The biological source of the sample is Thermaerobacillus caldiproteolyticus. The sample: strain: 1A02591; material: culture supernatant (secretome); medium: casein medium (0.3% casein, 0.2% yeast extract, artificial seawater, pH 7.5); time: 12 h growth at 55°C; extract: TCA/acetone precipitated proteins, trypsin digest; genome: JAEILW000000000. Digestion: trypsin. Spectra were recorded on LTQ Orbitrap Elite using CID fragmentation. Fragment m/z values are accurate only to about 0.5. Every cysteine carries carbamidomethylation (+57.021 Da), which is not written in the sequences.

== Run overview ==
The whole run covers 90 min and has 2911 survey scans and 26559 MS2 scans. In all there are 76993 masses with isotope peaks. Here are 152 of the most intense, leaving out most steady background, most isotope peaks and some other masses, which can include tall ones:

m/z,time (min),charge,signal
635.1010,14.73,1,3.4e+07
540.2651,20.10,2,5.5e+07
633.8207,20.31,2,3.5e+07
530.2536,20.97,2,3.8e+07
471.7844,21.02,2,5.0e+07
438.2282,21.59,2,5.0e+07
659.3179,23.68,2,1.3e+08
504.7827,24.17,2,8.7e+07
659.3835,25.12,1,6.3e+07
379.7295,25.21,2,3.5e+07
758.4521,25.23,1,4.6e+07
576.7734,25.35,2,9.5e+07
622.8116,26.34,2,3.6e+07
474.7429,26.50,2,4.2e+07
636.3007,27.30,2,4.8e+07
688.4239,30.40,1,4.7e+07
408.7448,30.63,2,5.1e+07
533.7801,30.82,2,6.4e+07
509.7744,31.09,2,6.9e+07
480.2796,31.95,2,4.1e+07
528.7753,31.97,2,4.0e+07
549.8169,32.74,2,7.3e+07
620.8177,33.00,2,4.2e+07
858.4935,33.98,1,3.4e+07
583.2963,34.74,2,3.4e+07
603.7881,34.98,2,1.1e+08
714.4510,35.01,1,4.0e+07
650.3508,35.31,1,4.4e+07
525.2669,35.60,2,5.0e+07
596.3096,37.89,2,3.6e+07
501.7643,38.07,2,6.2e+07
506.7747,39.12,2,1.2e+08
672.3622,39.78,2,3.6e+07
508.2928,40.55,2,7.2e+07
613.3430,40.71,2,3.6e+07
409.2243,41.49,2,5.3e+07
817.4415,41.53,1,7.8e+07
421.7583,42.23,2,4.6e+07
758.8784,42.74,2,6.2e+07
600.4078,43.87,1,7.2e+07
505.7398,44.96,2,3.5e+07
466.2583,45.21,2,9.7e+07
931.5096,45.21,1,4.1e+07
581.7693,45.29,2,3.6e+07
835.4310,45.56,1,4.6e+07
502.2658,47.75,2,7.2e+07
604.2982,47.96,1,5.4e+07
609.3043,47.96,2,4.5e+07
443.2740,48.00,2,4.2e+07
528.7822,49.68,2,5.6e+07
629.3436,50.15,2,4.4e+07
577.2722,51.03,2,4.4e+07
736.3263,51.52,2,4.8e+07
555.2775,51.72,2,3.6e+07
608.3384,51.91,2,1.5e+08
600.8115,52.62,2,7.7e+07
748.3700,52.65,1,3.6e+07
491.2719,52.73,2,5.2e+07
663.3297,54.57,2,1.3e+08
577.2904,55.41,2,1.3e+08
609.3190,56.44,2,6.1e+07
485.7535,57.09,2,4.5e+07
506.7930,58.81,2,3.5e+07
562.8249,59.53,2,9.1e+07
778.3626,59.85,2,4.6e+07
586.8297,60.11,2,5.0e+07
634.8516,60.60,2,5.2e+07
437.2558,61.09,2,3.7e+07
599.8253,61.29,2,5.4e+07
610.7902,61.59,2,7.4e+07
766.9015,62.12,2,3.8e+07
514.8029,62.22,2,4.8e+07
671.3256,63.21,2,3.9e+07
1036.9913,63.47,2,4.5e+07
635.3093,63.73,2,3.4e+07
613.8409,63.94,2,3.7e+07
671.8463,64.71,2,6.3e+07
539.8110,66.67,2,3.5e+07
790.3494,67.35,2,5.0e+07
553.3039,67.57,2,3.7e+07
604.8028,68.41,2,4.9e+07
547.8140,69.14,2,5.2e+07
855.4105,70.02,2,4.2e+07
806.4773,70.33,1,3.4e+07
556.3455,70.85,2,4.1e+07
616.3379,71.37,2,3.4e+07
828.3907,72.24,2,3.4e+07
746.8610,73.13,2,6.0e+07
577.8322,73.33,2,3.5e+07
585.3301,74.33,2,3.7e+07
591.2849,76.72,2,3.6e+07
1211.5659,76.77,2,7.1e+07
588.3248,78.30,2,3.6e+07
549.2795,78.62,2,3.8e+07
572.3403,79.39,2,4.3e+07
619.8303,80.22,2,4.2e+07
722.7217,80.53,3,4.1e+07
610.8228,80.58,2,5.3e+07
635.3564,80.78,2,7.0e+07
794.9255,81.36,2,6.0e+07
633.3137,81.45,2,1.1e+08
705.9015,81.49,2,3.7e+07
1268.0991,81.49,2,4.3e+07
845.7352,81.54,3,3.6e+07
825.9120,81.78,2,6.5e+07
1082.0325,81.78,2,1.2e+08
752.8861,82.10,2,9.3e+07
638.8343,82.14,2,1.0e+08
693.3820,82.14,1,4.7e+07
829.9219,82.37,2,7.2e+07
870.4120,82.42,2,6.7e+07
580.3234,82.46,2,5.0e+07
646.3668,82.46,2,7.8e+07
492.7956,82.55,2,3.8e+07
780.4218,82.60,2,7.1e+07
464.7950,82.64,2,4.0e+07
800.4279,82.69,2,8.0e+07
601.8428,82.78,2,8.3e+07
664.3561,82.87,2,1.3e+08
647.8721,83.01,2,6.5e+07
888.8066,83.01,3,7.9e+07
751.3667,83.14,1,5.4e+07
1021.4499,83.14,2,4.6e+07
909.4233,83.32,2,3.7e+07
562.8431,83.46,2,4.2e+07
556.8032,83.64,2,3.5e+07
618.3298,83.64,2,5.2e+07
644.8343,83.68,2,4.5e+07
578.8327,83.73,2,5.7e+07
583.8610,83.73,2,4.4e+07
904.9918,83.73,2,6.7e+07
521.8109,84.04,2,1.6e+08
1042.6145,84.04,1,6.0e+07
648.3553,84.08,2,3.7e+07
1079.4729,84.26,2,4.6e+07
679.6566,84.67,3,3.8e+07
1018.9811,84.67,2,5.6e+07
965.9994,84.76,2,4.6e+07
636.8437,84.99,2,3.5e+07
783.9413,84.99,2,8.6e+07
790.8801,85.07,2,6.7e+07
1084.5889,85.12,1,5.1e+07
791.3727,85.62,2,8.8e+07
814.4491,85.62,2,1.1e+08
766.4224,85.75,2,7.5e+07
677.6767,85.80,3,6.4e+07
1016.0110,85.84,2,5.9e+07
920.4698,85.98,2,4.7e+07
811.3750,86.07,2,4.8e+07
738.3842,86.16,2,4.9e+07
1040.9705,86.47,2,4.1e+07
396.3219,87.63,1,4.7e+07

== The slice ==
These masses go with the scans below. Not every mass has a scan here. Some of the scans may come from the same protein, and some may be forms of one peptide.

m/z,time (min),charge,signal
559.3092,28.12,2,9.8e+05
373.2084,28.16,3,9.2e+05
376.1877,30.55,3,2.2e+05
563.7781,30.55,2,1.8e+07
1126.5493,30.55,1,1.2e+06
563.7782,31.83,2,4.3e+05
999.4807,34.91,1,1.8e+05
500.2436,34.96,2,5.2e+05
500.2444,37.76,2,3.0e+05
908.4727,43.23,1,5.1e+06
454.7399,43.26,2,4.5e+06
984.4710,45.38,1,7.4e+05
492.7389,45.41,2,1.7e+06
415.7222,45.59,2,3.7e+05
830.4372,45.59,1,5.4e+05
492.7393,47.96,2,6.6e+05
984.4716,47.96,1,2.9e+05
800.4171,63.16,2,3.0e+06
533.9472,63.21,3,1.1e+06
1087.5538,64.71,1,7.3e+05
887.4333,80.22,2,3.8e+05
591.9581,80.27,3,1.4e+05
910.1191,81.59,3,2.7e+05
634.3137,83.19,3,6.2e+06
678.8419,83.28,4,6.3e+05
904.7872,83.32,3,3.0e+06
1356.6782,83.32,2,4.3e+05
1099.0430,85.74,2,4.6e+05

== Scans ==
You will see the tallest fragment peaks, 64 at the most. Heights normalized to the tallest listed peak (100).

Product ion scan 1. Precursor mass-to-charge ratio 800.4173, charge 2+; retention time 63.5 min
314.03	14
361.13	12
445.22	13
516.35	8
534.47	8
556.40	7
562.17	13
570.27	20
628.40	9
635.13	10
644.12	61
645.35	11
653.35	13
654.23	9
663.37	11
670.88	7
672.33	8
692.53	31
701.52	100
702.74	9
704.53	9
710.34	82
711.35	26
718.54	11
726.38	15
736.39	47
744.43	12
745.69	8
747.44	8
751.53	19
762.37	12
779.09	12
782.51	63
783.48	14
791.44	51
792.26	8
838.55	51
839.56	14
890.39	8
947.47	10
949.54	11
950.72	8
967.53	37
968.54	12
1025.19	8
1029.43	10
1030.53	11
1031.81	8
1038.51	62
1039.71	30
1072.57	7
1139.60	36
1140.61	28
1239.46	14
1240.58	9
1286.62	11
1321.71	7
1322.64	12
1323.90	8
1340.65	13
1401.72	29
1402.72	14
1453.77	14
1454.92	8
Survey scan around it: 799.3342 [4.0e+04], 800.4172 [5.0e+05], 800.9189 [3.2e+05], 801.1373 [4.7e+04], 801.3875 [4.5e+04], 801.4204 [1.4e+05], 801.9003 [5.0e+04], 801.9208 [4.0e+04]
Call: VVDFTAEKGYETLK
How sure: very high, 99%
Protein: Aminopeptidase (HNR31_001884, A0A7W0C037, Thermaerobacillus caldiproteolyticus)
Peak identities:
314.03	14	b3
361.13	12	y3
445.22	13	?
516.35	8	?
534.47	8	a5
556.40	7	?
562.17	13	b5
570.27	20	y10^2
628.40	9	?
635.13	10	?
644.12	61	y11^2
645.35	11	?
653.35	13	y5
654.23	9	?
663.37	11	?
670.88	7	b12^2
672.33	8	?
692.53	31	?
701.52	100	y12^2
702.74	9	?
704.53	9	?
710.34	82	y6
711.35	26	y6 M+1
718.54	11	?
726.38	15	?
736.39	47	?
744.43	12	b7-H2O
745.69	8	?
747.44	8	?
751.53	19	?
762.37	12	b7
779.09	12	?
782.51	63	?
783.48	14	?
791.44	51	prec-H2O^2
792.26	8	?
838.55	51	y7
839.56	14	y7 M+1
890.39	8	b8
947.47	10	b9
949.54	11	y8-H2O
950.72	8	y8-H2O M+1
967.53	37	y8
968.54	12	y8 M+1
1025.19	8	?
1029.43	10	?
1030.53	11	?
1031.81	8	?
1038.51	62	y9
1039.71	30	?
1072.57	7	?
1139.60	36	y10
1140.61	28	y10 M+1
1239.46	14	b11
1240.58	9	b11 M+1
1286.62	11	y11
1321.71	7	?
1322.64	12	b12-H2O
1323.90	8	?
1340.65	13	b12
1401.72	29	y12
1402.72	14	y12 M+1
1453.77	14	b13
1454.92	8	b13 M+1

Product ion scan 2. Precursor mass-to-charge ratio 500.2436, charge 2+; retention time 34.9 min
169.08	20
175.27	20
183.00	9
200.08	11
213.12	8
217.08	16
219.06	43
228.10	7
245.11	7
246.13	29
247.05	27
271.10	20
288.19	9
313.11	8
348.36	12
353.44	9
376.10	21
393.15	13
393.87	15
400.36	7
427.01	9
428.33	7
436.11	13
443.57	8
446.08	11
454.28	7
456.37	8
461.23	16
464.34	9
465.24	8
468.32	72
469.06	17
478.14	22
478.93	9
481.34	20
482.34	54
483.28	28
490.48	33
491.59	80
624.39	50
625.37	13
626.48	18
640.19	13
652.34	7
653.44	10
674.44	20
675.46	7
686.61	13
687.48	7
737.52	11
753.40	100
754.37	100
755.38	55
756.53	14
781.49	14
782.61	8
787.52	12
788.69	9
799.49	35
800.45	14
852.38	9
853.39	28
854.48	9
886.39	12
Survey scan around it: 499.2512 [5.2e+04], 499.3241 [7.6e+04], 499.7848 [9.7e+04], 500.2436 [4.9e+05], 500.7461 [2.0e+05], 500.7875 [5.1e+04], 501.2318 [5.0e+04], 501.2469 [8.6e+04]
Call: M(ox)VEYLNSK
How sure: very high, 99%
Protein: Aminopeptidase (HNR31_001884, A0A7W0C037, Thermaerobacillus caldiproteolyticus)
Peak identities:
169.08	20	?
175.27	20	?
183.00	9	?
200.08	11	?
213.12	8	?
217.08	16	y2-NH3
219.06	43	a2
228.10	7	?
245.11	7	?
246.13	29	?
247.05	27	?
271.10	20	?
288.19	9	?
313.11	8	y5^2
348.36	12	?
353.44	9	?
376.10	21	b3
393.15	13	?
393.87	15	?
400.36	7	?
427.01	9	?
428.33	7	?
436.11	13	?
443.57	8	?
446.08	11	?
454.28	7	?
456.37	8	?
461.23	16	y4
464.34	9	?
465.24	8	?
468.32	72	?
469.06	17	?
478.14	22	?
478.93	9	?
481.34	20	?
482.34	54	?
483.28	28	?
490.48	33	?
491.59	80	prec-H2O^2
624.39	50	y5
625.37	13	y5 M+1
626.48	18	?
640.19	13	?
652.34	7	b5
653.44	10	?
674.44	20	?
675.46	7	?
686.61	13	?
687.48	7	?
737.52	11	?
753.40	100	y6
754.37	100	?
755.38	55	?
756.53	14	?
781.49	14	?
782.61	8	?
787.52	12	?
788.69	9	?
799.49	35	?
800.45	14	?
852.38	9	y7
853.39	28	b7
854.48	9	b7 M+1
886.39	12	?

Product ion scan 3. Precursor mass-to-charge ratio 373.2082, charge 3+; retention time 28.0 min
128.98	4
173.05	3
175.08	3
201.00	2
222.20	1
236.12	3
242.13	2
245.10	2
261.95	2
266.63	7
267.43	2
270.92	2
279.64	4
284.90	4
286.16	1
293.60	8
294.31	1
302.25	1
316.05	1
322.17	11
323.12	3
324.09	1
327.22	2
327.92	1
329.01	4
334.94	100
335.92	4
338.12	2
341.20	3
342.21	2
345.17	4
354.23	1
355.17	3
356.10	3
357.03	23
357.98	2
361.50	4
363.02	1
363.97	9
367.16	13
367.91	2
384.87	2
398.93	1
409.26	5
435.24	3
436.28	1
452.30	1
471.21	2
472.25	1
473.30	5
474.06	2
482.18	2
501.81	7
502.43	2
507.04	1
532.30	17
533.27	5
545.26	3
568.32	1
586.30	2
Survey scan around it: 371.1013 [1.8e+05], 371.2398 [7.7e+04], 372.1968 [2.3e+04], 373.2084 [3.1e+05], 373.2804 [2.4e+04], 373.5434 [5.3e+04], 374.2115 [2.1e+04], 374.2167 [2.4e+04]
Call: DGKREPIFR
How sure: very high, 99%
Protein: Aminopeptidase (HNR31_001884, A0A7W0C037, Thermaerobacillus caldiproteolyticus)
Peak identities:
128.98	4	?
173.05	3	b2
175.08	3	y1
201.00	2	?
222.20	1	?
236.12	3	?
242.13	2	?
245.10	2	?
261.95	2	?
266.63	7	?
267.43	2	?
270.92	2	?
279.64	4	?
284.90	4	?
286.16	1	?
293.60	8	b5^2
294.31	1	?
302.25	1	?
316.05	1	?
322.17	11	y2
323.12	3	?
324.09	1	?
327.22	2	?
327.92	1	?
329.01	4	?
334.94	100	y8^3
335.92	4	?
338.12	2	?
341.20	3	?
342.21	2	?
345.17	4	?
354.23	1	?
355.17	3	?
356.10	3	?
357.03	23	?
357.98	2	?
361.50	4	?
363.02	1	?
363.97	9	?
367.16	13	prec-H2O^3
367.91	2	?
384.87	2	?
398.93	1	?
409.26	5	y6^2
435.24	3	y3
436.28	1	?
452.30	1	?
471.21	2	?
472.25	1	?
473.30	5	y7^2
474.06	2	?
482.18	2	?
501.81	7	y8^2
502.43	2	?
507.04	1	?
532.30	17	y4
533.27	5	y4 M+1
545.26	3	?
568.32	1	?
586.30	2	?

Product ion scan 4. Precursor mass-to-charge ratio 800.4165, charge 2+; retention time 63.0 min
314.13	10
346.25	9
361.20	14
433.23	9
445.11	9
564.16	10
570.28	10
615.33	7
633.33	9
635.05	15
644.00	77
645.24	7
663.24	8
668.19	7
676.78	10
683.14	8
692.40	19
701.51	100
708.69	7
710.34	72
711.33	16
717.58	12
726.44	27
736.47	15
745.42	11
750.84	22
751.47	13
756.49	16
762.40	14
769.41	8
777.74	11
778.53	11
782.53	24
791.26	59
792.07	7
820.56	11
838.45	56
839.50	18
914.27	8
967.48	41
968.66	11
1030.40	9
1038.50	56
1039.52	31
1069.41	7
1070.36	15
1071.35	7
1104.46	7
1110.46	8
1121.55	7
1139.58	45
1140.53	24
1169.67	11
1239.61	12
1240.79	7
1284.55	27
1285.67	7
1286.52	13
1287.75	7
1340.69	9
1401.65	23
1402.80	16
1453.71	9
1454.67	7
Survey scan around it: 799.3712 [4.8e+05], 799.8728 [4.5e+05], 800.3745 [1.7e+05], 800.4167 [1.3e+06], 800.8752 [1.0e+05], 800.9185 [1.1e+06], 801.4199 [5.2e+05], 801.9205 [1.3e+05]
Same precursor as scan 1. The peaks in common include that scan's y8, y9, y10, y10^2, y11, y11^2, y12 and y12^2.
Call: VVDFTAEKGYETLK
How sure: very high, 99%
Protein: Aminopeptidase (HNR31_001884, A0A7W0C037, Thermaerobacillus caldiproteolyticus)
Peak identities:
314.13	10	b3
346.25	9	?
361.20	14	y3
433.23	9	a4
445.11	9	?
564.16	10	?
570.28	10	y10^2
615.33	7	b6-H2O
633.33	9	b6
635.05	15	?
644.00	77	y11^2
645.24	7	?
663.24	8	?
668.19	7	?
676.78	10	?
683.14	8	?
692.40	19	y6-H2O or y12-H2O^2
701.51	100	y12^2
708.69	7	?
710.34	72	y6
711.33	16	y6 M+1
717.58	12	?
726.44	27	?
736.47	15	?
745.42	11	?
750.84	22	y13^2
751.47	13	?
756.49	16	?
762.40	14	b7
769.41	8	?
777.74	11	?
778.53	11	?
782.53	24	?
791.26	59	prec-H2O^2
792.07	7	?
820.56	11	?
838.45	56	y7
839.50	18	y7 M+1
914.27	8	?
967.48	41	y8
968.66	11	y8 M+1
1030.40	9	?
1038.50	56	y9
1039.52	31	y9 M+1
1069.41	7	?
1070.36	15	?
1071.35	7	?
1104.46	7	?
1110.46	8	b10
1121.55	7	y10-H2O
1139.58	45	y10
1140.53	24	y10 M+1
1169.67	11	?
1239.61	12	b11
1240.79	7	b11 M+1
1284.55	27	?
1285.67	7	?
1286.52	13	y11
1287.75	7	?
1340.69	9	b12
1401.65	23	y12
1402.80	16	y12 M+1
1453.71	9	b13
1454.67	7	b13 M+1

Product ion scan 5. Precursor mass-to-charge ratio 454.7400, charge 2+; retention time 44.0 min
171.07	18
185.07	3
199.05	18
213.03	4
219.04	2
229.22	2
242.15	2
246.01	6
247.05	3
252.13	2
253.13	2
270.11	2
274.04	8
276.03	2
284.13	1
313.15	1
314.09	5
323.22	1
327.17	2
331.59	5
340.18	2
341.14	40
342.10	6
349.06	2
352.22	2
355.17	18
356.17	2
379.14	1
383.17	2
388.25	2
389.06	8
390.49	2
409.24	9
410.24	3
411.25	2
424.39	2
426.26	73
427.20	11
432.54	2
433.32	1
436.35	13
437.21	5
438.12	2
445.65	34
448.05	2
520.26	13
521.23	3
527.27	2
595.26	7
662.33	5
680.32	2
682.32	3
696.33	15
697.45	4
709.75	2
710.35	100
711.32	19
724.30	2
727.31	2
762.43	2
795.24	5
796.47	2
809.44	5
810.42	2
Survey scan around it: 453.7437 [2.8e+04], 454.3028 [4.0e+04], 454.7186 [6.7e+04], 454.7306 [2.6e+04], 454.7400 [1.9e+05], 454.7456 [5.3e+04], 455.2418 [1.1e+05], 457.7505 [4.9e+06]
Relative to scan 4, the neutral mass is about 691.35 Da lighter. Recurring here: that scan's b3. Shifted by that mass: that scan's y8 to 276.03 (y2 here), y10 to 448.05 (y4 here), y11 to 595.26 (y5 here), y12 to 710.35 (y6 here).
Call: VVDFTAEK
How sure: very high, 98%
Protein: Aminopeptidase (HNR31_001884, A0A7W0C037, Thermaerobacillus caldiproteolyticus)
Peak identities:
171.07	18	a2
185.07	3	?
199.05	18	b2
213.03	4	?
219.04	2	?
229.22	2	?
242.15	2	?
246.01	6	?
247.05	3	?
252.13	2	?
253.13	2	?
270.11	2	?
274.04	8	?
276.03	2	y2
284.13	1	?
313.15	1	?
314.09	5	b3
323.22	1	?
327.17	2	?
331.59	5	?
340.18	2	?
341.14	40	?
342.10	6	?
349.06	2	?
352.22	2	?
355.17	18	?
356.17	2	?
379.14	1	?
383.17	2	?
388.25	2	?
389.06	8	?
390.49	2	?
409.24	9	?
410.24	3	?
411.25	2	?
424.39	2	?
426.26	73	?
427.20	11	?
432.54	2	?
433.32	1	?
436.35	13	?
437.21	5	?
438.12	2	?
445.65	34	prec-H2O^2
448.05	2	y4
520.26	13	?
521.23	3	?
527.27	2	?
595.26	7	y5
662.33	5	?
680.32	2	?
682.32	3	?
696.33	15	?
697.45	4	?
709.75	2	?
710.35	100	y6
711.32	19	y6 M+1
724.30	2	?
727.31	2	?
762.43	2	?
795.24	5	?
796.47	2	?
809.44	5	y7
810.42	2	y7 M+1

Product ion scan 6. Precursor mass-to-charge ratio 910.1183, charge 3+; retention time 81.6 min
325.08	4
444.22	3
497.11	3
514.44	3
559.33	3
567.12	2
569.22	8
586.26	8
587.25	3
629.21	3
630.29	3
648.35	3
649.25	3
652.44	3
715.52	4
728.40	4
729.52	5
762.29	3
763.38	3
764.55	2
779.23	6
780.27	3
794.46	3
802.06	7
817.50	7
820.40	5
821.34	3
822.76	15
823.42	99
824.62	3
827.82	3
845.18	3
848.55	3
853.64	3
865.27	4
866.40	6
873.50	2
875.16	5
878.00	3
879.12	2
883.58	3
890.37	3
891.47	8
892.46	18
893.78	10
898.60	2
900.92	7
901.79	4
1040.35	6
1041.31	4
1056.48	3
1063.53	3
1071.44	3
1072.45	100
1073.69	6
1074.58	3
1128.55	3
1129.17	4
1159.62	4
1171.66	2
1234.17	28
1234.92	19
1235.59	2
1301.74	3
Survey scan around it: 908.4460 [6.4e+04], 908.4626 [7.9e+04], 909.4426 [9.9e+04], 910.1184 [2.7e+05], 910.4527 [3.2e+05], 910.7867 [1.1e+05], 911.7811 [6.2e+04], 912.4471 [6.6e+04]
Call: FNPNIPTEEVFTM(ox)PHKDGVN(deam)GIVR
How sure: high, 85%
Alternatives: anything else [very low, 15%]
Protein: Aminopeptidase (HNR31_001884, A0A7W0C037, Thermaerobacillus caldiproteolyticus)
Peak identities:
325.08	4	?
444.22	3	y4
497.11	3	?
514.44	3	?
559.33	3	y5
567.12	2	?
569.22	8	b5-NH3
586.26	8	b5
587.25	3	b5 M+1
629.21	3	?
630.29	3	?
648.35	3	?
649.25	3	?
652.44	3	?
715.52	4	y7
728.40	4	?
729.52	5	?
762.29	3	?
763.38	3	?
764.55	2	?
779.23	6	?
780.27	3	?
794.46	3	y14^2
802.06	7	?
817.50	7	?
820.40	5	?
821.34	3	?
822.76	15	?
823.42	99	y22^3
824.62	3	?
827.82	3	?
845.18	3	?
848.55	3	?
853.64	3	?
865.27	4	?
866.40	6	?
873.50	2	?
875.16	5	?
878.00	3	?
879.12	2	?
883.58	3	?
890.37	3	?
891.47	8	?
892.46	18	?
893.78	10	?
898.60	2	?
900.92	7	?
901.79	4	?
1040.35	6	?
1041.31	4	?
1056.48	3	?
1063.53	3	?
1071.44	3	?
1072.45	100	y19^2
1073.69	6	?
1074.58	3	?
1128.55	3	y20^2
1129.17	4	?
1159.62	4	?
1171.66	2	b21^2
1234.17	28	y22^2
1234.92	19	?
1235.59	2	?
1301.74	3	?

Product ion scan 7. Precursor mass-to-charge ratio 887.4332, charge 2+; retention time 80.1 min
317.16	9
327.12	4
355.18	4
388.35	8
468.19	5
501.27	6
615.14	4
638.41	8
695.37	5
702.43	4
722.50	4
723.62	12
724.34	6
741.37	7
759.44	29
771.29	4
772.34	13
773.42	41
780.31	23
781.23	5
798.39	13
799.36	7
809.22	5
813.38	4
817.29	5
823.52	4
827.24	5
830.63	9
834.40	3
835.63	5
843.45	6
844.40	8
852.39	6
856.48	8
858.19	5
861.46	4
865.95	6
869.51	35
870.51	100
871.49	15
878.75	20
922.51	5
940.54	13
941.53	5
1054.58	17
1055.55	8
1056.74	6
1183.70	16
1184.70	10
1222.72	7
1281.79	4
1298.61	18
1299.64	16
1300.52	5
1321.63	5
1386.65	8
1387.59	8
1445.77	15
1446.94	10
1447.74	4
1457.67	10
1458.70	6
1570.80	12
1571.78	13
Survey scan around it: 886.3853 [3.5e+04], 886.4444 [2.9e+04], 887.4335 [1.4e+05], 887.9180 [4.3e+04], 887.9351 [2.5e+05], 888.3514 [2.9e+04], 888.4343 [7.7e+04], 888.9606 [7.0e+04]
Call: NTLFDENAACHLALGK
How sure: very high, 99%
Protein: Aminopeptidase (HNR31_001884, A0A7W0C037, Thermaerobacillus caldiproteolyticus)
Peak identities:
317.16	9	y3
327.12	4	?
355.18	4	?
388.35	8	y4
468.19	5	?
501.27	6	y5
615.14	4	?
638.41	8	y6
695.37	5	?
702.43	4	b6-H2O
722.50	4	?
723.62	12	y13^2
724.34	6	?
741.37	7	?
759.44	29	?
771.29	4	?
772.34	13	?
773.42	41	?
780.31	23	y14^2 or y7-H2O
781.23	5	?
798.39	13	y7
799.36	7	y7 M+1
809.22	5	?
813.38	4	?
817.29	5	b7-NH3
823.52	4	?
827.24	5	?
830.63	9	y15^2
834.40	3	b7
835.63	5	?
843.45	6	?
844.40	8	?
852.39	6	y8-NH3
856.48	8	?
858.19	5	?
861.46	4	?
865.95	6	?
869.51	35	y8
870.51	100	?
871.49	15	?
878.75	20	prec-H2O^2
922.51	5	y9-H2O
940.54	13	y9
941.53	5	y9 M+1
1054.58	17	y10
1055.55	8	y10 M+1
1056.74	6	?
1183.70	16	y11
1184.70	10	y11 M+1
1222.72	7	?
1281.79	4	?
1298.61	18	y12
1299.64	16	y12 M+1
1300.52	5	?
1321.63	5	?
1386.65	8	b12
1387.59	8	b12 M+1
1445.77	15	y13
1446.94	10	y13 M+1
1447.74	4	?
1457.67	10	b13
1458.70	6	b13 M+1
1570.80	12	b14
1571.78	13	b14 M+1

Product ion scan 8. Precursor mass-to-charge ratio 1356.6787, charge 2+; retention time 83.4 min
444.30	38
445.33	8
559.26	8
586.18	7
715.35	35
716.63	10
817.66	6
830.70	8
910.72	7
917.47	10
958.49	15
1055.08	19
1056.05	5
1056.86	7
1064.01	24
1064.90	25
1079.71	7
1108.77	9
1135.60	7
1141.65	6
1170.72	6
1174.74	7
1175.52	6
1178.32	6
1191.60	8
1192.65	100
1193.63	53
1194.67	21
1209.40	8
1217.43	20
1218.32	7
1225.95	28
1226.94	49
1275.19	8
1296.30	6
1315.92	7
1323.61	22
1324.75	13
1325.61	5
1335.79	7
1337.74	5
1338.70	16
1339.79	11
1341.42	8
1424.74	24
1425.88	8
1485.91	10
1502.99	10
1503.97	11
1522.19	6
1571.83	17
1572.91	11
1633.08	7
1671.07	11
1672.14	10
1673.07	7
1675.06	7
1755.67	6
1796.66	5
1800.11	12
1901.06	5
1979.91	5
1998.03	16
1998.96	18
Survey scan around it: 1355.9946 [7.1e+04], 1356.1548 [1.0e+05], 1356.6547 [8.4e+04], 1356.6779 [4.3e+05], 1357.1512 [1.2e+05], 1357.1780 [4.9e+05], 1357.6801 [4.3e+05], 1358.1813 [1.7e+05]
Against scan 6, the neutral mass is about 15.99 Da lighter. The peaks in common include that scan's b5, y4, y5 and y7. Moved by the same mass, divided by the ion's charge: that scan's y19^2 to 1064.01, y22^2 to 1225.95.
Call: FNPNIPTEEVFTMPHKDGVN(deam)GIVR
How sure: high, 95%
Protein: Aminopeptidase (HNR31_001884, A0A7W0C037, Thermaerobacillus caldiproteolyticus)
Peak identities:
444.30	38	y4
445.33	8	?
559.26	8	y5
586.18	7	b5
715.35	35	y7
716.63	10	?
817.66	6	?
830.70	8	?
910.72	7	?
917.47	10	?
958.49	15	y9
1055.08	19	y19-H2O^2
1056.05	5	?
1056.86	7	?
1064.01	24	y19^2
1064.90	25	?
1079.71	7	?
1108.77	9	?
1135.60	7	?
1141.65	6	b10
1170.72	6	?
1174.74	7	y11-H2O
1175.52	6	?
1178.32	6	?
1191.60	8	?
1192.65	100	y11
1193.63	53	y11 M+1
1194.67	21	?
1209.40	8	?
1217.43	20	?
1218.32	7	?
1225.95	28	y22^2
1226.94	49	?
1275.19	8	?
1296.30	6	?
1315.92	7	?
1323.61	22	y12
1324.75	13	y12 M+1
1325.61	5	?
1335.79	7	?
1337.74	5	?
1338.70	16	?
1339.79	11	?
1341.42	8	?
1424.74	24	y13
1425.88	8	y13 M+1
1485.91	10	?
1502.99	10	?
1503.97	11	?
1522.19	6	?
1571.83	17	y14
1572.91	11	y14 M+1
1633.08	7	?
1671.07	11	y15
1672.14	10	y15 M+1
1673.07	7	?
1675.06	7	?
1755.67	6	?
1796.66	5	?
1800.11	12	y16
1901.06	5	?
1979.91	5	b17-H2O
1998.03	16	b17
1998.96	18	b17 M+1

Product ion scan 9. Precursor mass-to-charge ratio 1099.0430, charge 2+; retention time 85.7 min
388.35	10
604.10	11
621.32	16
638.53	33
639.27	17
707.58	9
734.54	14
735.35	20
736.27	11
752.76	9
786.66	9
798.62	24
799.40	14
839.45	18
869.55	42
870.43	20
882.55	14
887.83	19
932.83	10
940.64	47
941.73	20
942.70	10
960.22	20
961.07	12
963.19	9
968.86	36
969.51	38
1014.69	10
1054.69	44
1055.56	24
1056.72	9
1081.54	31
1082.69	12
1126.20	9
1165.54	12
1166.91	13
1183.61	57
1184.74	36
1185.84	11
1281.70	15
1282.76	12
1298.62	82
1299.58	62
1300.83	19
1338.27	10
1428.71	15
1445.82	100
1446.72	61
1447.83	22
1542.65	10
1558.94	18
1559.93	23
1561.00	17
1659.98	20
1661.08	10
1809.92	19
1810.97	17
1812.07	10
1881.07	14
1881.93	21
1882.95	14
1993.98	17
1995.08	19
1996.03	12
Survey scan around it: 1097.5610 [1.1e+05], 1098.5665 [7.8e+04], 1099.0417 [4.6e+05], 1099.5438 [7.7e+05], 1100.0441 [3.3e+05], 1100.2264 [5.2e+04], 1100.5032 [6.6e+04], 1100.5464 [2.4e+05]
Relative to scan 7, this peptide measures about 423.22 Da heavier. The peaks in common include that scan's y6, y7, y8, y9, y10, y11, y12 and y13. Shifted by that mass: that scan's b12 to 1809.92 (b15 here), b13 to 1881.07 (b16 here), b14 to 1993.98 (b17 here).
Call: IFYNTLFDENAACHLALGK
How sure: very high, 99%
Protein: Aminopeptidase (HNR31_001884, A0A7W0C037, Thermaerobacillus caldiproteolyticus)
Peak identities:
388.35	10	y4
604.10	11	?
621.32	16	?
638.53	33	y6
639.27	17	?
707.58	9	?
734.54	14	b6-H2O
735.35	20	b6-NH3
736.27	11	b6-NH3 M+1
752.76	9	?
786.66	9	?
798.62	24	y7
799.40	14	?
839.45	18	?
869.55	42	y8
870.43	20	y8 M+1
882.55	14	b7-NH3
887.83	19	y16^2
932.83	10	?
940.64	47	y9
941.73	20	y9 M+1
942.70	10	?
960.22	20	y17-H2O^2
961.07	12	?
963.19	9	?
968.86	36	y17^2
969.51	38	?
1014.69	10	b8
1054.69	44	y10
1055.56	24	y10 M+1
1056.72	9	?
1081.54	31	?
1082.69	12	?
1126.20	9	?
1165.54	12	?
1166.91	13	?
1183.61	57	y11
1184.74	36	y11 M+1
1185.84	11	?
1281.70	15	y12-NH3
1282.76	12	y12-NH3 M+1
1298.62	82	y12
1299.58	62	y12 M+1
1300.83	19	?
1338.27	10	?
1428.71	15	y13-NH3
1445.82	100	y13
1446.72	61	y13 M+1
1447.83	22	?
1542.65	10	?
1558.94	18	y14
1559.93	23	b13
1561.00	17	b13 M+1
1659.98	20	y15
1661.08	10	y15 M+1
1809.92	19	b15
1810.97	17	b15 M+1
1812.07	10	?
1881.07	14	b16
1881.93	21	?
1882.95	14	?
1993.98	17	b17
1995.08	19	b17 M+1
1996.03	12	?

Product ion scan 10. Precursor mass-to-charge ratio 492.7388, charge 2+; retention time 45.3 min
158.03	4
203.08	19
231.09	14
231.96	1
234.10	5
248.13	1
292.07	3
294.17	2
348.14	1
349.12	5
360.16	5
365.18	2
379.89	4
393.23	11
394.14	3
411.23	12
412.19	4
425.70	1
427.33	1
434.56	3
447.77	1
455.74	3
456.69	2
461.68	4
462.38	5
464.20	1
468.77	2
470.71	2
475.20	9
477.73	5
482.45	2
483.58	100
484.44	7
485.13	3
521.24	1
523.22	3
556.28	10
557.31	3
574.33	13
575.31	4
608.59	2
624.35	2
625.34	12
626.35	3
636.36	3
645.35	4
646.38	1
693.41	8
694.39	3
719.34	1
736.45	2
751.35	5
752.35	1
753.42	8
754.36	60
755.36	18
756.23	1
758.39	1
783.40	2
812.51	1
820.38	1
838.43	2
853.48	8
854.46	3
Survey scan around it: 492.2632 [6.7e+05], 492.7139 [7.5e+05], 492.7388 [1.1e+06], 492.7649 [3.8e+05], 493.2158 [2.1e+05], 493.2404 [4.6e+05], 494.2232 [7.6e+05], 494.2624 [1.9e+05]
Call: MVEYLN(deam)SK
How sure: very high, 99%
Protein: Aminopeptidase (HNR31_001884, A0A7W0C037, Thermaerobacillus caldiproteolyticus)
Peak identities:
158.03	4	?
203.08	19	a2
231.09	14	b2
231.96	1	?
234.10	5	y2
248.13	1	?
292.07	3	?
294.17	2	?
348.14	1	?
349.12	5	y3
360.16	5	b3
365.18	2	?
379.89	4	?
393.23	11	?
394.14	3	?
411.23	12	?
412.19	4	?
425.70	1	?
427.33	1	?
434.56	3	?
447.77	1	?
455.74	3	?
456.69	2	?
461.68	4	?
462.38	5	y4
464.20	1	?
468.77	2	?
470.71	2	?
475.20	9	?
477.73	5	?
482.45	2	?
483.58	100	prec-H2O^2
484.44	7	?
485.13	3	?
521.24	1	?
523.22	3	b4
556.28	10	?
557.31	3	?
574.33	13	?
575.31	4	?
608.59	2	?
624.35	2	?
625.34	12	y5
626.35	3	y5 M+1
636.36	3	b5
645.35	4	?
646.38	1	?
693.41	8	?
694.39	3	?
719.34	1	?
736.45	2	?
751.35	5	b6
752.35	1	b6 M+1
753.42	8	?
754.36	60	y6
755.36	18	y6 M+1
756.23	1	?
758.39	1	?
783.40	2	?
812.51	1	?
820.38	1	?
838.43	2	?
853.48	8	y7
854.46	3	y7 M+1

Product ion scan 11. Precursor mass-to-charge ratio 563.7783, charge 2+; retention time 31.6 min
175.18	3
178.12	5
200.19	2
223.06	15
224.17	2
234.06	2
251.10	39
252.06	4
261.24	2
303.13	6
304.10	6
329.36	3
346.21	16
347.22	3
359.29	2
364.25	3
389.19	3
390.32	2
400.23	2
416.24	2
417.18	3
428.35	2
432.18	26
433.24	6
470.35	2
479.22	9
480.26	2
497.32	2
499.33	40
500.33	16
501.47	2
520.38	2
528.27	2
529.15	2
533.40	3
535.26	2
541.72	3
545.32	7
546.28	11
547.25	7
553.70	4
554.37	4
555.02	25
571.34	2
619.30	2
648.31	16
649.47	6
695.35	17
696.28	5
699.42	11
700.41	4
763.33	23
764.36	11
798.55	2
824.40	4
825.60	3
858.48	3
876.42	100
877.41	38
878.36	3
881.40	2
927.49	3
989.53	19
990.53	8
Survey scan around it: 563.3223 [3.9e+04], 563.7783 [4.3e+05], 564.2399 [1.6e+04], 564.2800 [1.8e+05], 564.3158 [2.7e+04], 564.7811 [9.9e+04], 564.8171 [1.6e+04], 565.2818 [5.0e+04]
Call: HLLDTDEGAR
How sure: very high, 99%
Protein: Aminopeptidase (HNR31_001884, A0A7W0C037, Thermaerobacillus caldiproteolyticus)
Peak identities:
175.18	3	y1
178.12	5	?
200.19	2	?
223.06	15	a2
224.17	2	?
234.06	2	?
251.10	39	b2
252.06	4	?
261.24	2	?
303.13	6	y3
304.10	6	?
329.36	3	?
346.21	16	b3-H2O
347.22	3	?
359.29	2	?
364.25	3	b3
389.19	3	?
390.32	2	?
400.23	2	?
416.24	2	?
417.18	3	?
428.35	2	?
432.18	26	y4
433.24	6	y4 M+1
470.35	2	?
479.22	9	b4
480.26	2	b4 M+1
497.32	2	?
499.33	40	?
500.33	16	?
501.47	2	?
520.38	2	?
528.27	2	?
529.15	2	?
533.40	3	?
535.26	2	?
541.72	3	?
545.32	7	?
546.28	11	?
547.25	7	?
553.70	4	?
554.37	4	?
555.02	25	prec-H2O^2
571.34	2	?
619.30	2	?
648.31	16	y6
649.47	6	y6 M+1
695.35	17	b6
696.28	5	b6 M+1
699.42	11	?
700.41	4	?
763.33	23	y7
764.36	11	y7 M+1
798.55	2	?
824.40	4	b7
825.60	3	?
858.48	3	y8-H2O
876.42	100	y8
877.41	38	y8 M+1
878.36	3	?
881.40	2	b8
927.49	3	?
989.53	19	y9
990.53	8	y9 M+1

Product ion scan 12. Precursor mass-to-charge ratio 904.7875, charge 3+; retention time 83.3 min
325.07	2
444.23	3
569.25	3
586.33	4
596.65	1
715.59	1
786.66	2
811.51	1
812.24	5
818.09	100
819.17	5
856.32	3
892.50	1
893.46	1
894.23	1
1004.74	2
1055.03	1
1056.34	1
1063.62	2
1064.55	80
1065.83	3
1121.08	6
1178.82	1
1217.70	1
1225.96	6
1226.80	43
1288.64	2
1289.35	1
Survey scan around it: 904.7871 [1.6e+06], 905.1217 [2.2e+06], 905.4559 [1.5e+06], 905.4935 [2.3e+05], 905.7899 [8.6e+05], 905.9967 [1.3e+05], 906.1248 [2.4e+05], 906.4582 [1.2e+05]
Same neutral mass as scan 8, in a different charge state and at about the same time. Recurring here: scan 8's b5, y4 and y22^2.
Call: FNPNIPTEEVFTMPHKDGVN(deam)GIVR
How sure: moderate, 80%
Alternatives: anything else [very low, 20%]
Protein: Aminopeptidase (HNR31_001884, A0A7W0C037, Thermaerobacillus caldiproteolyticus), if the peptide is right
Peak identities:
325.07	2	?
444.23	3	y4
569.25	3	b5-NH3
586.33	4	b5
596.65	1	?
715.59	1	?
786.66	2	?
811.51	1	?
812.24	5	?
818.09	100	y22^3
819.17	5	?
856.32	3	?
892.50	1	?
893.46	1	?
894.23	1	?
1004.74	2	?
1055.03	1	?
1056.34	1	?
1063.62	2	?
1064.55	80	?
1065.83	3	?
1121.08	6	?
1178.82	1	?
1217.70	1	?
1225.96	6	y22^2
1226.80	43	?
1288.64	2	b11
1289.35	1	?

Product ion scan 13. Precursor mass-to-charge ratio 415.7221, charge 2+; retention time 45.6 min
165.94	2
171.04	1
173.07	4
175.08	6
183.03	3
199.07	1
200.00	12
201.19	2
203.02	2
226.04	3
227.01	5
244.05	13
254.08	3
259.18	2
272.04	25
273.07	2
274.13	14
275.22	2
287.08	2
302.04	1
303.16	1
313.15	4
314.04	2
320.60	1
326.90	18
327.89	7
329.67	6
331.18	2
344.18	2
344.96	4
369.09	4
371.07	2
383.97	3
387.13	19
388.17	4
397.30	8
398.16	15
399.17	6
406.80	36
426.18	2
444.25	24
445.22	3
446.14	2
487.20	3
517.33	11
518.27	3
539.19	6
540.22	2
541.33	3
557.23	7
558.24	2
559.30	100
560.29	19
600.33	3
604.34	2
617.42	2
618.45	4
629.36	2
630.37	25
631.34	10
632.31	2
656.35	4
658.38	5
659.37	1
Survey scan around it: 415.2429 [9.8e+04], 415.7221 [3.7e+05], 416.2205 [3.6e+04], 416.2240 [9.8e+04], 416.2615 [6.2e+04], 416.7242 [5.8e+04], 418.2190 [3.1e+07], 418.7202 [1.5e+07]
Call: DGVN(deam)GIVR
How sure: high, 90%
Protein: Aminopeptidase (HNR31_001884, A0A7W0C037, Thermaerobacillus caldiproteolyticus)
Peak identities:
165.94	2	?
171.04	1	?
173.07	4	b2
175.08	6	y1
183.03	3	?
199.07	1	?
200.00	12	?
201.19	2	?
203.02	2	?
226.04	3	?
227.01	5	?
244.05	13	a3
254.08	3	b3-H2O
259.18	2	?
272.04	25	b3
273.07	2	?
274.13	14	y2
275.22	2	?
287.08	2	?
302.04	1	?
303.16	1	?
313.15	4	?
314.04	2	?
320.60	1	?
326.90	18	?
327.89	7	?
329.67	6	?
331.18	2	?
344.18	2	?
344.96	4	?
369.09	4	b4-H2O
371.07	2	?
383.97	3	?
387.13	19	b4
388.17	4	b4 M+1
397.30	8	?
398.16	15	?
399.17	6	?
406.80	36	prec-H2O^2
426.18	2	?
444.25	24	y4
445.22	3	y4 M+1
446.14	2	?
487.20	3	?
517.33	11	?
518.27	3	?
539.19	6	b6-H2O
540.22	2	?
541.33	3	y5-H2O
557.23	7	b6
558.24	2	b6 M+1
559.30	100	y5
560.29	19	y5 M+1
600.33	3	?
604.34	2	?
617.42	2	?
618.45	4	?
629.36	2	?
630.37	25	?
631.34	10	?
632.31	2	?
656.35	4	b7
658.38	5	y6
659.37	1	y6 M+1

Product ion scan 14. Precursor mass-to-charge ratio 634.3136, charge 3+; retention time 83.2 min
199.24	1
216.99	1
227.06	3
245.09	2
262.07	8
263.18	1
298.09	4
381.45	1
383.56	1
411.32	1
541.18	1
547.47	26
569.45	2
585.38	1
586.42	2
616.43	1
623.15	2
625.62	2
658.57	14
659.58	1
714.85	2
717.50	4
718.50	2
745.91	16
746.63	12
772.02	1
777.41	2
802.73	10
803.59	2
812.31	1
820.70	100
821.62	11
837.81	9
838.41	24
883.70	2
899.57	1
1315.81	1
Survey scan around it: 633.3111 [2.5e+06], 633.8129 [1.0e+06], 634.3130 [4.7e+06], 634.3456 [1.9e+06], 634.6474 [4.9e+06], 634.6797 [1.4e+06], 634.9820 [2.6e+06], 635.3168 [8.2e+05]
Compared with scan 6, this peptide measures about 827.41 Da lighter. Moved by the same mass, divided by the ion's charge: scan 6's y19^2 to 658.57 (y11^2 here), y20^2 to 714.85 (y12^2 here), y22^2 to 820.70 (y14^2 here), y22^3 to 547.47 (y14^3 here).
Call: FNPNIPTEEVFTMPHK
How sure: high, 90%
Protein: Aminopeptidase (HNR31_001884, A0A7W0C037, Thermaerobacillus caldiproteolyticus)
Peak identities:
199.24	1	?
216.99	1	?
227.06	3	?
245.09	2	b2-NH3
262.07	8	b2
263.18	1	?
298.09	4	?
381.45	1	?
383.56	1	?
411.32	1	?
541.18	1	?
547.47	26	y14^3
569.45	2	b5-NH3
585.38	1	?
586.42	2	?
616.43	1	?
623.15	2	?
625.62	2	?
658.57	14	y11^2
659.58	1	?
714.85	2	y12^2
717.50	4	?
718.50	2	?
745.91	16	?
746.63	12	?
772.02	1	?
777.41	2	?
802.73	10	?
803.59	2	?
812.31	1	?
820.70	100	y14^2
821.62	11	?
837.81	9	?
838.41	24	?
883.70	2	?
899.57	1	?
1315.81	1	?

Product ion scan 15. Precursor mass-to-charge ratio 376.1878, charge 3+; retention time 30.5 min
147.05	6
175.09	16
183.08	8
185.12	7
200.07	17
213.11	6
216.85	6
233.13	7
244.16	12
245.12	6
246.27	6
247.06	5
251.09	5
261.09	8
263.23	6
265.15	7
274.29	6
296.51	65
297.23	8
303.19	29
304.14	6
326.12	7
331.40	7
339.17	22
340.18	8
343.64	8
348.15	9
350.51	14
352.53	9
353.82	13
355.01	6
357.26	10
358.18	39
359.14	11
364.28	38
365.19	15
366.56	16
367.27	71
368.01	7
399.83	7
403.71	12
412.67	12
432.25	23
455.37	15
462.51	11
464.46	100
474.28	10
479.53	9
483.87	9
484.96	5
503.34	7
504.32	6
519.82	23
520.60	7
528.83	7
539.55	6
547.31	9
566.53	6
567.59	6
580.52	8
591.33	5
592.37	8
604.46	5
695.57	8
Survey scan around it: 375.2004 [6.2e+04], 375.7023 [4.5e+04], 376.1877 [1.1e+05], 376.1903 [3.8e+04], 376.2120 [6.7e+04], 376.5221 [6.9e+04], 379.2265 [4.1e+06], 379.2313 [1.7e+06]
The same neutral mass as scan 11, at another charge. The peaks in common include scan 11's b2, b3, y1, y3 and y4.
Call: HLLDTDEGAR
How sure: very high, 99%
Protein: Aminopeptidase (HNR31_001884, A0A7W0C037, Thermaerobacillus caldiproteolyticus)
Peak identities:
147.05	6	?
175.09	16	y1
183.08	8	?
185.12	7	?
200.07	17	?
213.11	6	?
216.85	6	?
233.13	7	b2-H2O
244.16	12	?
245.12	6	?
246.27	6	y2
247.06	5	?
251.09	5	b2
261.09	8	?
263.23	6	?
265.15	7	?
274.29	6	y5^2
296.51	65	?
297.23	8	?
303.19	29	y3
304.14	6	?
326.12	7	?
331.40	7	?
339.17	22	b6-H2O^2
340.18	8	?
343.64	8	?
348.15	9	b6^2
350.51	14	?
352.53	9	?
353.82	13	?
355.01	6	?
357.26	10	?
358.18	39	?
359.14	11	?
364.28	38	b3
365.19	15	?
366.56	16	?
367.27	71	?
368.01	7	?
399.83	7	?
403.71	12	b7-H2O^2
412.67	12	b7^2
432.25	23	y4
455.37	15	?
462.51	11	?
464.46	100	?
474.28	10	?
479.53	9	?
483.87	9	?
484.96	5	?
503.34	7	?
504.32	6	?
519.82	23	?
520.60	7	?
528.83	7	?
539.55	6	?
547.31	9	y5
566.53	6	?
567.59	6	?
580.52	8	?
591.33	5	?
592.37	8	?
604.46	5	?
695.57	8	?

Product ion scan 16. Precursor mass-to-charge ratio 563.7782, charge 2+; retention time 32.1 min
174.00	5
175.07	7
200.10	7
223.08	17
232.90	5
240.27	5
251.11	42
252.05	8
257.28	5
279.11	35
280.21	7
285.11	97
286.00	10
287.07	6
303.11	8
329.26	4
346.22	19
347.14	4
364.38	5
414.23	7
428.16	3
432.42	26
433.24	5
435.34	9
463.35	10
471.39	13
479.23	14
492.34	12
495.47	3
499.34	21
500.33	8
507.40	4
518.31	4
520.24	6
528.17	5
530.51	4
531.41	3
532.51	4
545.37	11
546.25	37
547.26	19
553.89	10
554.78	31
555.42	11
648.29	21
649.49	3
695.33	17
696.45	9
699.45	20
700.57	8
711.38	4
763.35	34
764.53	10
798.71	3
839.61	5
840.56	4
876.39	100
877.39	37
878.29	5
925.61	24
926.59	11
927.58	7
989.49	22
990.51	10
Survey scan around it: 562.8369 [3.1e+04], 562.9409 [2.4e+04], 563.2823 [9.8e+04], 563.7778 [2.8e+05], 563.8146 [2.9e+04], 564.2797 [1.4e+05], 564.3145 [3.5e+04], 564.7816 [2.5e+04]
The same precursor as scan 11. Shared peaks include scan 11's b4, b6, y1, y3, y6, y7, y8 and y9.
Call: HLLDTDEGAR
How sure: very high, 99%
Protein: Aminopeptidase (HNR31_001884, A0A7W0C037, Thermaerobacillus caldiproteolyticus)
Peak identities:
174.00	5	?
175.07	7	y1
200.10	7	?
223.08	17	a2
232.90	5	?
240.27	5	?
251.11	42	b2
252.05	8	?
257.28	5	?
279.11	35	?
280.21	7	?
285.11	97	y3-H2O
286.00	10	?
287.07	6	?
303.11	8	y3
329.26	4	?
346.22	19	b3-H2O
347.14	4	?
364.38	5	b3
414.23	7	y4-H2O
428.16	3	?
432.42	26	?
433.24	5	?
435.34	9	?
463.35	10	?
471.39	13	?
479.23	14	b4
492.34	12	?
495.47	3	?
499.34	21	?
500.33	8	?
507.40	4	?
518.31	4	?
520.24	6	?
528.17	5	?
530.51	4	?
531.41	3	?
532.51	4	?
545.37	11	?
546.25	37	?
547.26	19	y5
553.89	10	?
554.78	31	prec-H2O^2
555.42	11	?
648.29	21	y6
649.49	3	y6 M+1
695.33	17	b6
696.45	9	b6 M+1
699.45	20	?
700.57	8	?
711.38	4	?
763.35	34	y7
764.53	10	y7 M+1
798.71	3	?
839.61	5	?
840.56	4	?
876.39	100	y8
877.39	37	y8 M+1
878.29	5	?
925.61	24	?
926.59	11	?
927.58	7	?
989.49	22	y9
990.51	10	y9 M+1

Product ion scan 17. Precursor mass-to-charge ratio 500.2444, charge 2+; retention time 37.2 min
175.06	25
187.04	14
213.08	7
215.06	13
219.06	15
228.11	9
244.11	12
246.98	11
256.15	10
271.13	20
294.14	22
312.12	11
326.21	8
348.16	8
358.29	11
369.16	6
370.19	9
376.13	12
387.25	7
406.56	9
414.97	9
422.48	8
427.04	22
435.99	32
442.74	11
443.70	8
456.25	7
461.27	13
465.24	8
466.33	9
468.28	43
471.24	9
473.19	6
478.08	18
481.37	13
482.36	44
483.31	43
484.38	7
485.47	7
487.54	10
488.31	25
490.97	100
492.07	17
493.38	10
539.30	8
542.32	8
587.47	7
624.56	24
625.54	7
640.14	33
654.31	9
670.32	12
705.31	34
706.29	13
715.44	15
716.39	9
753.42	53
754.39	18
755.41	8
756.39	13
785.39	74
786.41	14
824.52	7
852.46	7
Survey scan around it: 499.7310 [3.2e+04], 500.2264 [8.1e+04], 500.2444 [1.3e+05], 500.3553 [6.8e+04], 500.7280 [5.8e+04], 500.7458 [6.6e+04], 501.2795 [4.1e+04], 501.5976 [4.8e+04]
The same precursor as scan 2, but 2 min later. Recurring here: scan 2's b3, y4, y5, y6 and y7.
Call: M(ox)VEYLNSK
How sure: very high, 99%
Protein: Aminopeptidase (HNR31_001884, A0A7W0C037, Thermaerobacillus caldiproteolyticus)
Peak identities:
175.06	25	?
187.04	14	?
213.08	7	?
215.06	13	?
219.06	15	a2
228.11	9	?
244.11	12	?
246.98	11	b2
256.15	10	?
271.13	20	?
294.14	22	?
312.12	11	?
326.21	8	?
348.16	8	y3 or a3
358.29	11	b3-H2O
369.16	6	?
370.19	9	?
376.13	12	b3
387.25	7	?
406.56	9	?
414.97	9	?
422.48	8	?
427.04	22	y7^2
435.99	32	?
442.74	11	?
443.70	8	?
456.25	7	?
461.27	13	y4
465.24	8	?
466.33	9	?
468.28	43	?
471.24	9	?
473.19	6	?
478.08	18	?
481.37	13	?
482.36	44	?
483.31	43	?
484.38	7	?
485.47	7	?
487.54	10	?
488.31	25	?
490.97	100	prec-H2O^2
492.07	17	?
493.38	10	?
539.30	8	b4
542.32	8	?
587.47	7	?
624.56	24	y5
625.54	7	y5 M+1
640.14	33	?
654.31	9	?
670.32	12	?
705.31	34	?
706.29	13	?
715.44	15	?
716.39	9	?
753.42	53	y6
754.39	18	y6 M+1
755.41	8	?
756.39	13	?
785.39	74	?
786.41	14	?
824.52	7	?
852.46	7	y7

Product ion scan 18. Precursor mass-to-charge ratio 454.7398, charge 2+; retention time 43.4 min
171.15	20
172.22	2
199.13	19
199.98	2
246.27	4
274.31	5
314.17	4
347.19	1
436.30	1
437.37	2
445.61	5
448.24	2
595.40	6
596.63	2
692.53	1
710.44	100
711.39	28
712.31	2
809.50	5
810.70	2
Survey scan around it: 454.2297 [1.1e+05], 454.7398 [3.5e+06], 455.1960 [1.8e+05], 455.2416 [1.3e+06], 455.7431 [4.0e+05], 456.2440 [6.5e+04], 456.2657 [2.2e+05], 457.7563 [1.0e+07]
The same precursor as scan 5. Recurring here: that scan's b2, b3, y5, y6 and y7.
Call: VVDFTAEK
How sure: very high, 99%
Protein: Aminopeptidase (HNR31_001884, A0A7W0C037, Thermaerobacillus caldiproteolyticus)
Peak identities:
171.15	20	a2
172.22	2	?
199.13	19	b2
199.98	2	?
246.27	4	?
274.31	5	?
314.17	4	b3
347.19	1	y3
436.30	1	?
437.37	2	?
445.61	5	prec-H2O^2
448.24	2	?
595.40	6	y5
596.63	2	?
692.53	1	?
710.44	100	y6
711.39	28	y6 M+1
712.31	2	?
809.50	5	y7
810.70	2	?

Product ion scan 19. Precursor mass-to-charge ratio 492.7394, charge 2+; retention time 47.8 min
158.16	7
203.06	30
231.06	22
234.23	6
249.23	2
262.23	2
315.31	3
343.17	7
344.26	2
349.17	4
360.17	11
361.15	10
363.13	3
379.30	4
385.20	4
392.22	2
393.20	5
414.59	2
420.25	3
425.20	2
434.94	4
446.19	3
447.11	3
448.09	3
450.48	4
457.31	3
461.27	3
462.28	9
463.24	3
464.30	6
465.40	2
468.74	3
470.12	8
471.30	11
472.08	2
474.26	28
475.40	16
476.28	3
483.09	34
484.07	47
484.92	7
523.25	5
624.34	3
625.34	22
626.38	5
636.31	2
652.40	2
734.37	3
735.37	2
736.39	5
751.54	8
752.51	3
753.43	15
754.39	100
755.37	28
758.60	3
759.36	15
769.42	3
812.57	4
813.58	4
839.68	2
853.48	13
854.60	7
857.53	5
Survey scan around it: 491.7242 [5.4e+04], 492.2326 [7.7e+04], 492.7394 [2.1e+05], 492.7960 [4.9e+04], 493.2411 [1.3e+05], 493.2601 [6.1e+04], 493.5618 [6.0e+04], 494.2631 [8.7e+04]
The same precursor as scan 10, but 3 min later. Shared peaks include scan 10's b4, b5, y2, y3, y4, y5, y6 and y7.
Call: MVEYLN(deam)SK
How sure: very high, 99%
Protein: Aminopeptidase (HNR31_001884, A0A7W0C037, Thermaerobacillus caldiproteolyticus)
Peak identities:
158.16	7	?
203.06	30	a2
231.06	22	b2
234.23	6	y2
249.23	2	?
262.23	2	?
315.31	3	?
343.17	7	?
344.26	2	?
349.17	4	y3
360.17	11	b3
361.15	10	?
363.13	3	?
379.30	4	?
385.20	4	?
392.22	2	?
393.20	5	?
414.59	2	?
420.25	3	?
425.20	2	?
434.94	4	?
446.19	3	?
447.11	3	?
448.09	3	?
450.48	4	?
457.31	3	?
461.27	3	?
462.28	9	y4
463.24	3	y4 M+1
464.30	6	?
465.40	2	?
468.74	3	?
470.12	8	?
471.30	11	?
472.08	2	?
474.26	28	?
475.40	16	?
476.28	3	?
483.09	34	?
484.07	47	prec-H2O^2
484.92	7	?
523.25	5	b4
624.34	3	?
625.34	22	y5
626.38	5	y5 M+1
636.31	2	b5
652.40	2	?
734.37	3	b6-NH3
735.37	2	?
736.39	5	y6-H2O
751.54	8	?
752.51	3	?
753.43	15	?
754.39	100	y6
755.37	28	y6 M+1
758.60	3	?
759.36	15	?
769.42	3	?
812.57	4	?
813.58	4	?
839.68	2	?
853.48	13	y7
854.60	7	y7 M+1
857.53	5	?

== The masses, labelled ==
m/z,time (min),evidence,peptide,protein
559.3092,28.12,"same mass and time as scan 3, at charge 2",DGKREPIFR,Aminopeptidase (A0A7W0C037)
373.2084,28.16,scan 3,DGKREPIFR,Aminopeptidase (A0A7W0C037)
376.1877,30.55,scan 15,HLLDTDEGAR,Aminopeptidase (A0A7W0C037)
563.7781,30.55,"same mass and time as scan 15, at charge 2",HLLDTDEGAR,Aminopeptidase (A0A7W0C037)
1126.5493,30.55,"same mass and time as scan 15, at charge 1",HLLDTDEGAR,Aminopeptidase (A0A7W0C037)
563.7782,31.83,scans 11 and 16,HLLDTDEGAR,Aminopeptidase (A0A7W0C037)
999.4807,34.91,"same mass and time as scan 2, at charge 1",M(ox)VEYLNSK,Aminopeptidase (A0A7W0C037)
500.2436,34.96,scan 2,M(ox)VEYLNSK,Aminopeptidase (A0A7W0C037)
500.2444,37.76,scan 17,M(ox)VEYLNSK,Aminopeptidase (A0A7W0C037)
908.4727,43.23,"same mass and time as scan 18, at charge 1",VVDFTAEK,Aminopeptidase (A0A7W0C037)
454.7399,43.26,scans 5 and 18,VVDFTAEK,Aminopeptidase (A0A7W0C037)
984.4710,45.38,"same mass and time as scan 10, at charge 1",MVEYLN(deam)SK,Aminopeptidase (A0A7W0C037)
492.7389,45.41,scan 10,MVEYLN(deam)SK,Aminopeptidase (A0A7W0C037)
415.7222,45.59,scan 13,DGVN(deam)GIVR,Aminopeptidase (A0A7W0C037)
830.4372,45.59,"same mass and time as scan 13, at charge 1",DGVN(deam)GIVR,Aminopeptidase (A0A7W0C037)
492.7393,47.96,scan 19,MVEYLN(deam)SK,Aminopeptidase (A0A7W0C037)
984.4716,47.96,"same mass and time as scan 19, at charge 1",MVEYLN(deam)SK,Aminopeptidase (A0A7W0C037)
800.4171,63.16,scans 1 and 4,VVDFTAEKGYETLK,Aminopeptidase (A0A7W0C037)
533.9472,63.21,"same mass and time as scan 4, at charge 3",VVDFTAEKGYETLK,Aminopeptidase (A0A7W0C037)
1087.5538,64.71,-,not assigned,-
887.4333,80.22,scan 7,NTLFDENAACHLALGK,Aminopeptidase (A0A7W0C037)
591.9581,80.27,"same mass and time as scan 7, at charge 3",NTLFDENAACHLALGK,Aminopeptidase (A0A7W0C037)
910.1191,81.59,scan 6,FNPNIPTEEVFTM(ox)PHKDGVN(deam)GIVR,Aminopeptidase (A0A7W0C037)
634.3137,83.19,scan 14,FNPNIPTEEVFTMPHK,Aminopeptidase (A0A7W0C037)
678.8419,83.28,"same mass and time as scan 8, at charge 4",FNPNIPTEEVFTMPHKDGVN(deam)GIVR,Aminopeptidase (A0A7W0C037)
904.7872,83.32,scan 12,FNPNIPTEEVFTMPHKDGVN(deam)GIVR (uncertain),"Aminopeptidase (A0A7W0C037), if the peptide is right"
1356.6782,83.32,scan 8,FNPNIPTEEVFTMPHKDGVN(deam)GIVR,Aminopeptidase (A0A7W0C037)
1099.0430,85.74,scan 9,IFYNTLFDENAACHLALGK,Aminopeptidase (A0A7W0C037)

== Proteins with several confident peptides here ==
- Scans 1, 2, 3, 4, 5, 6, 7, 8, 9, 10, 11, 13, 14, 15, 16, 17, 18 and 19: 10 peptides of Aminopeptidase (HNR31_001884, A0A7W0C037, Thermaerobacillus caldiproteolyticus). These scans cover residues 198-205, 242-265, 289-312, 332-350 and 396-404 of its 413 residues. Scan 12 may belong here too.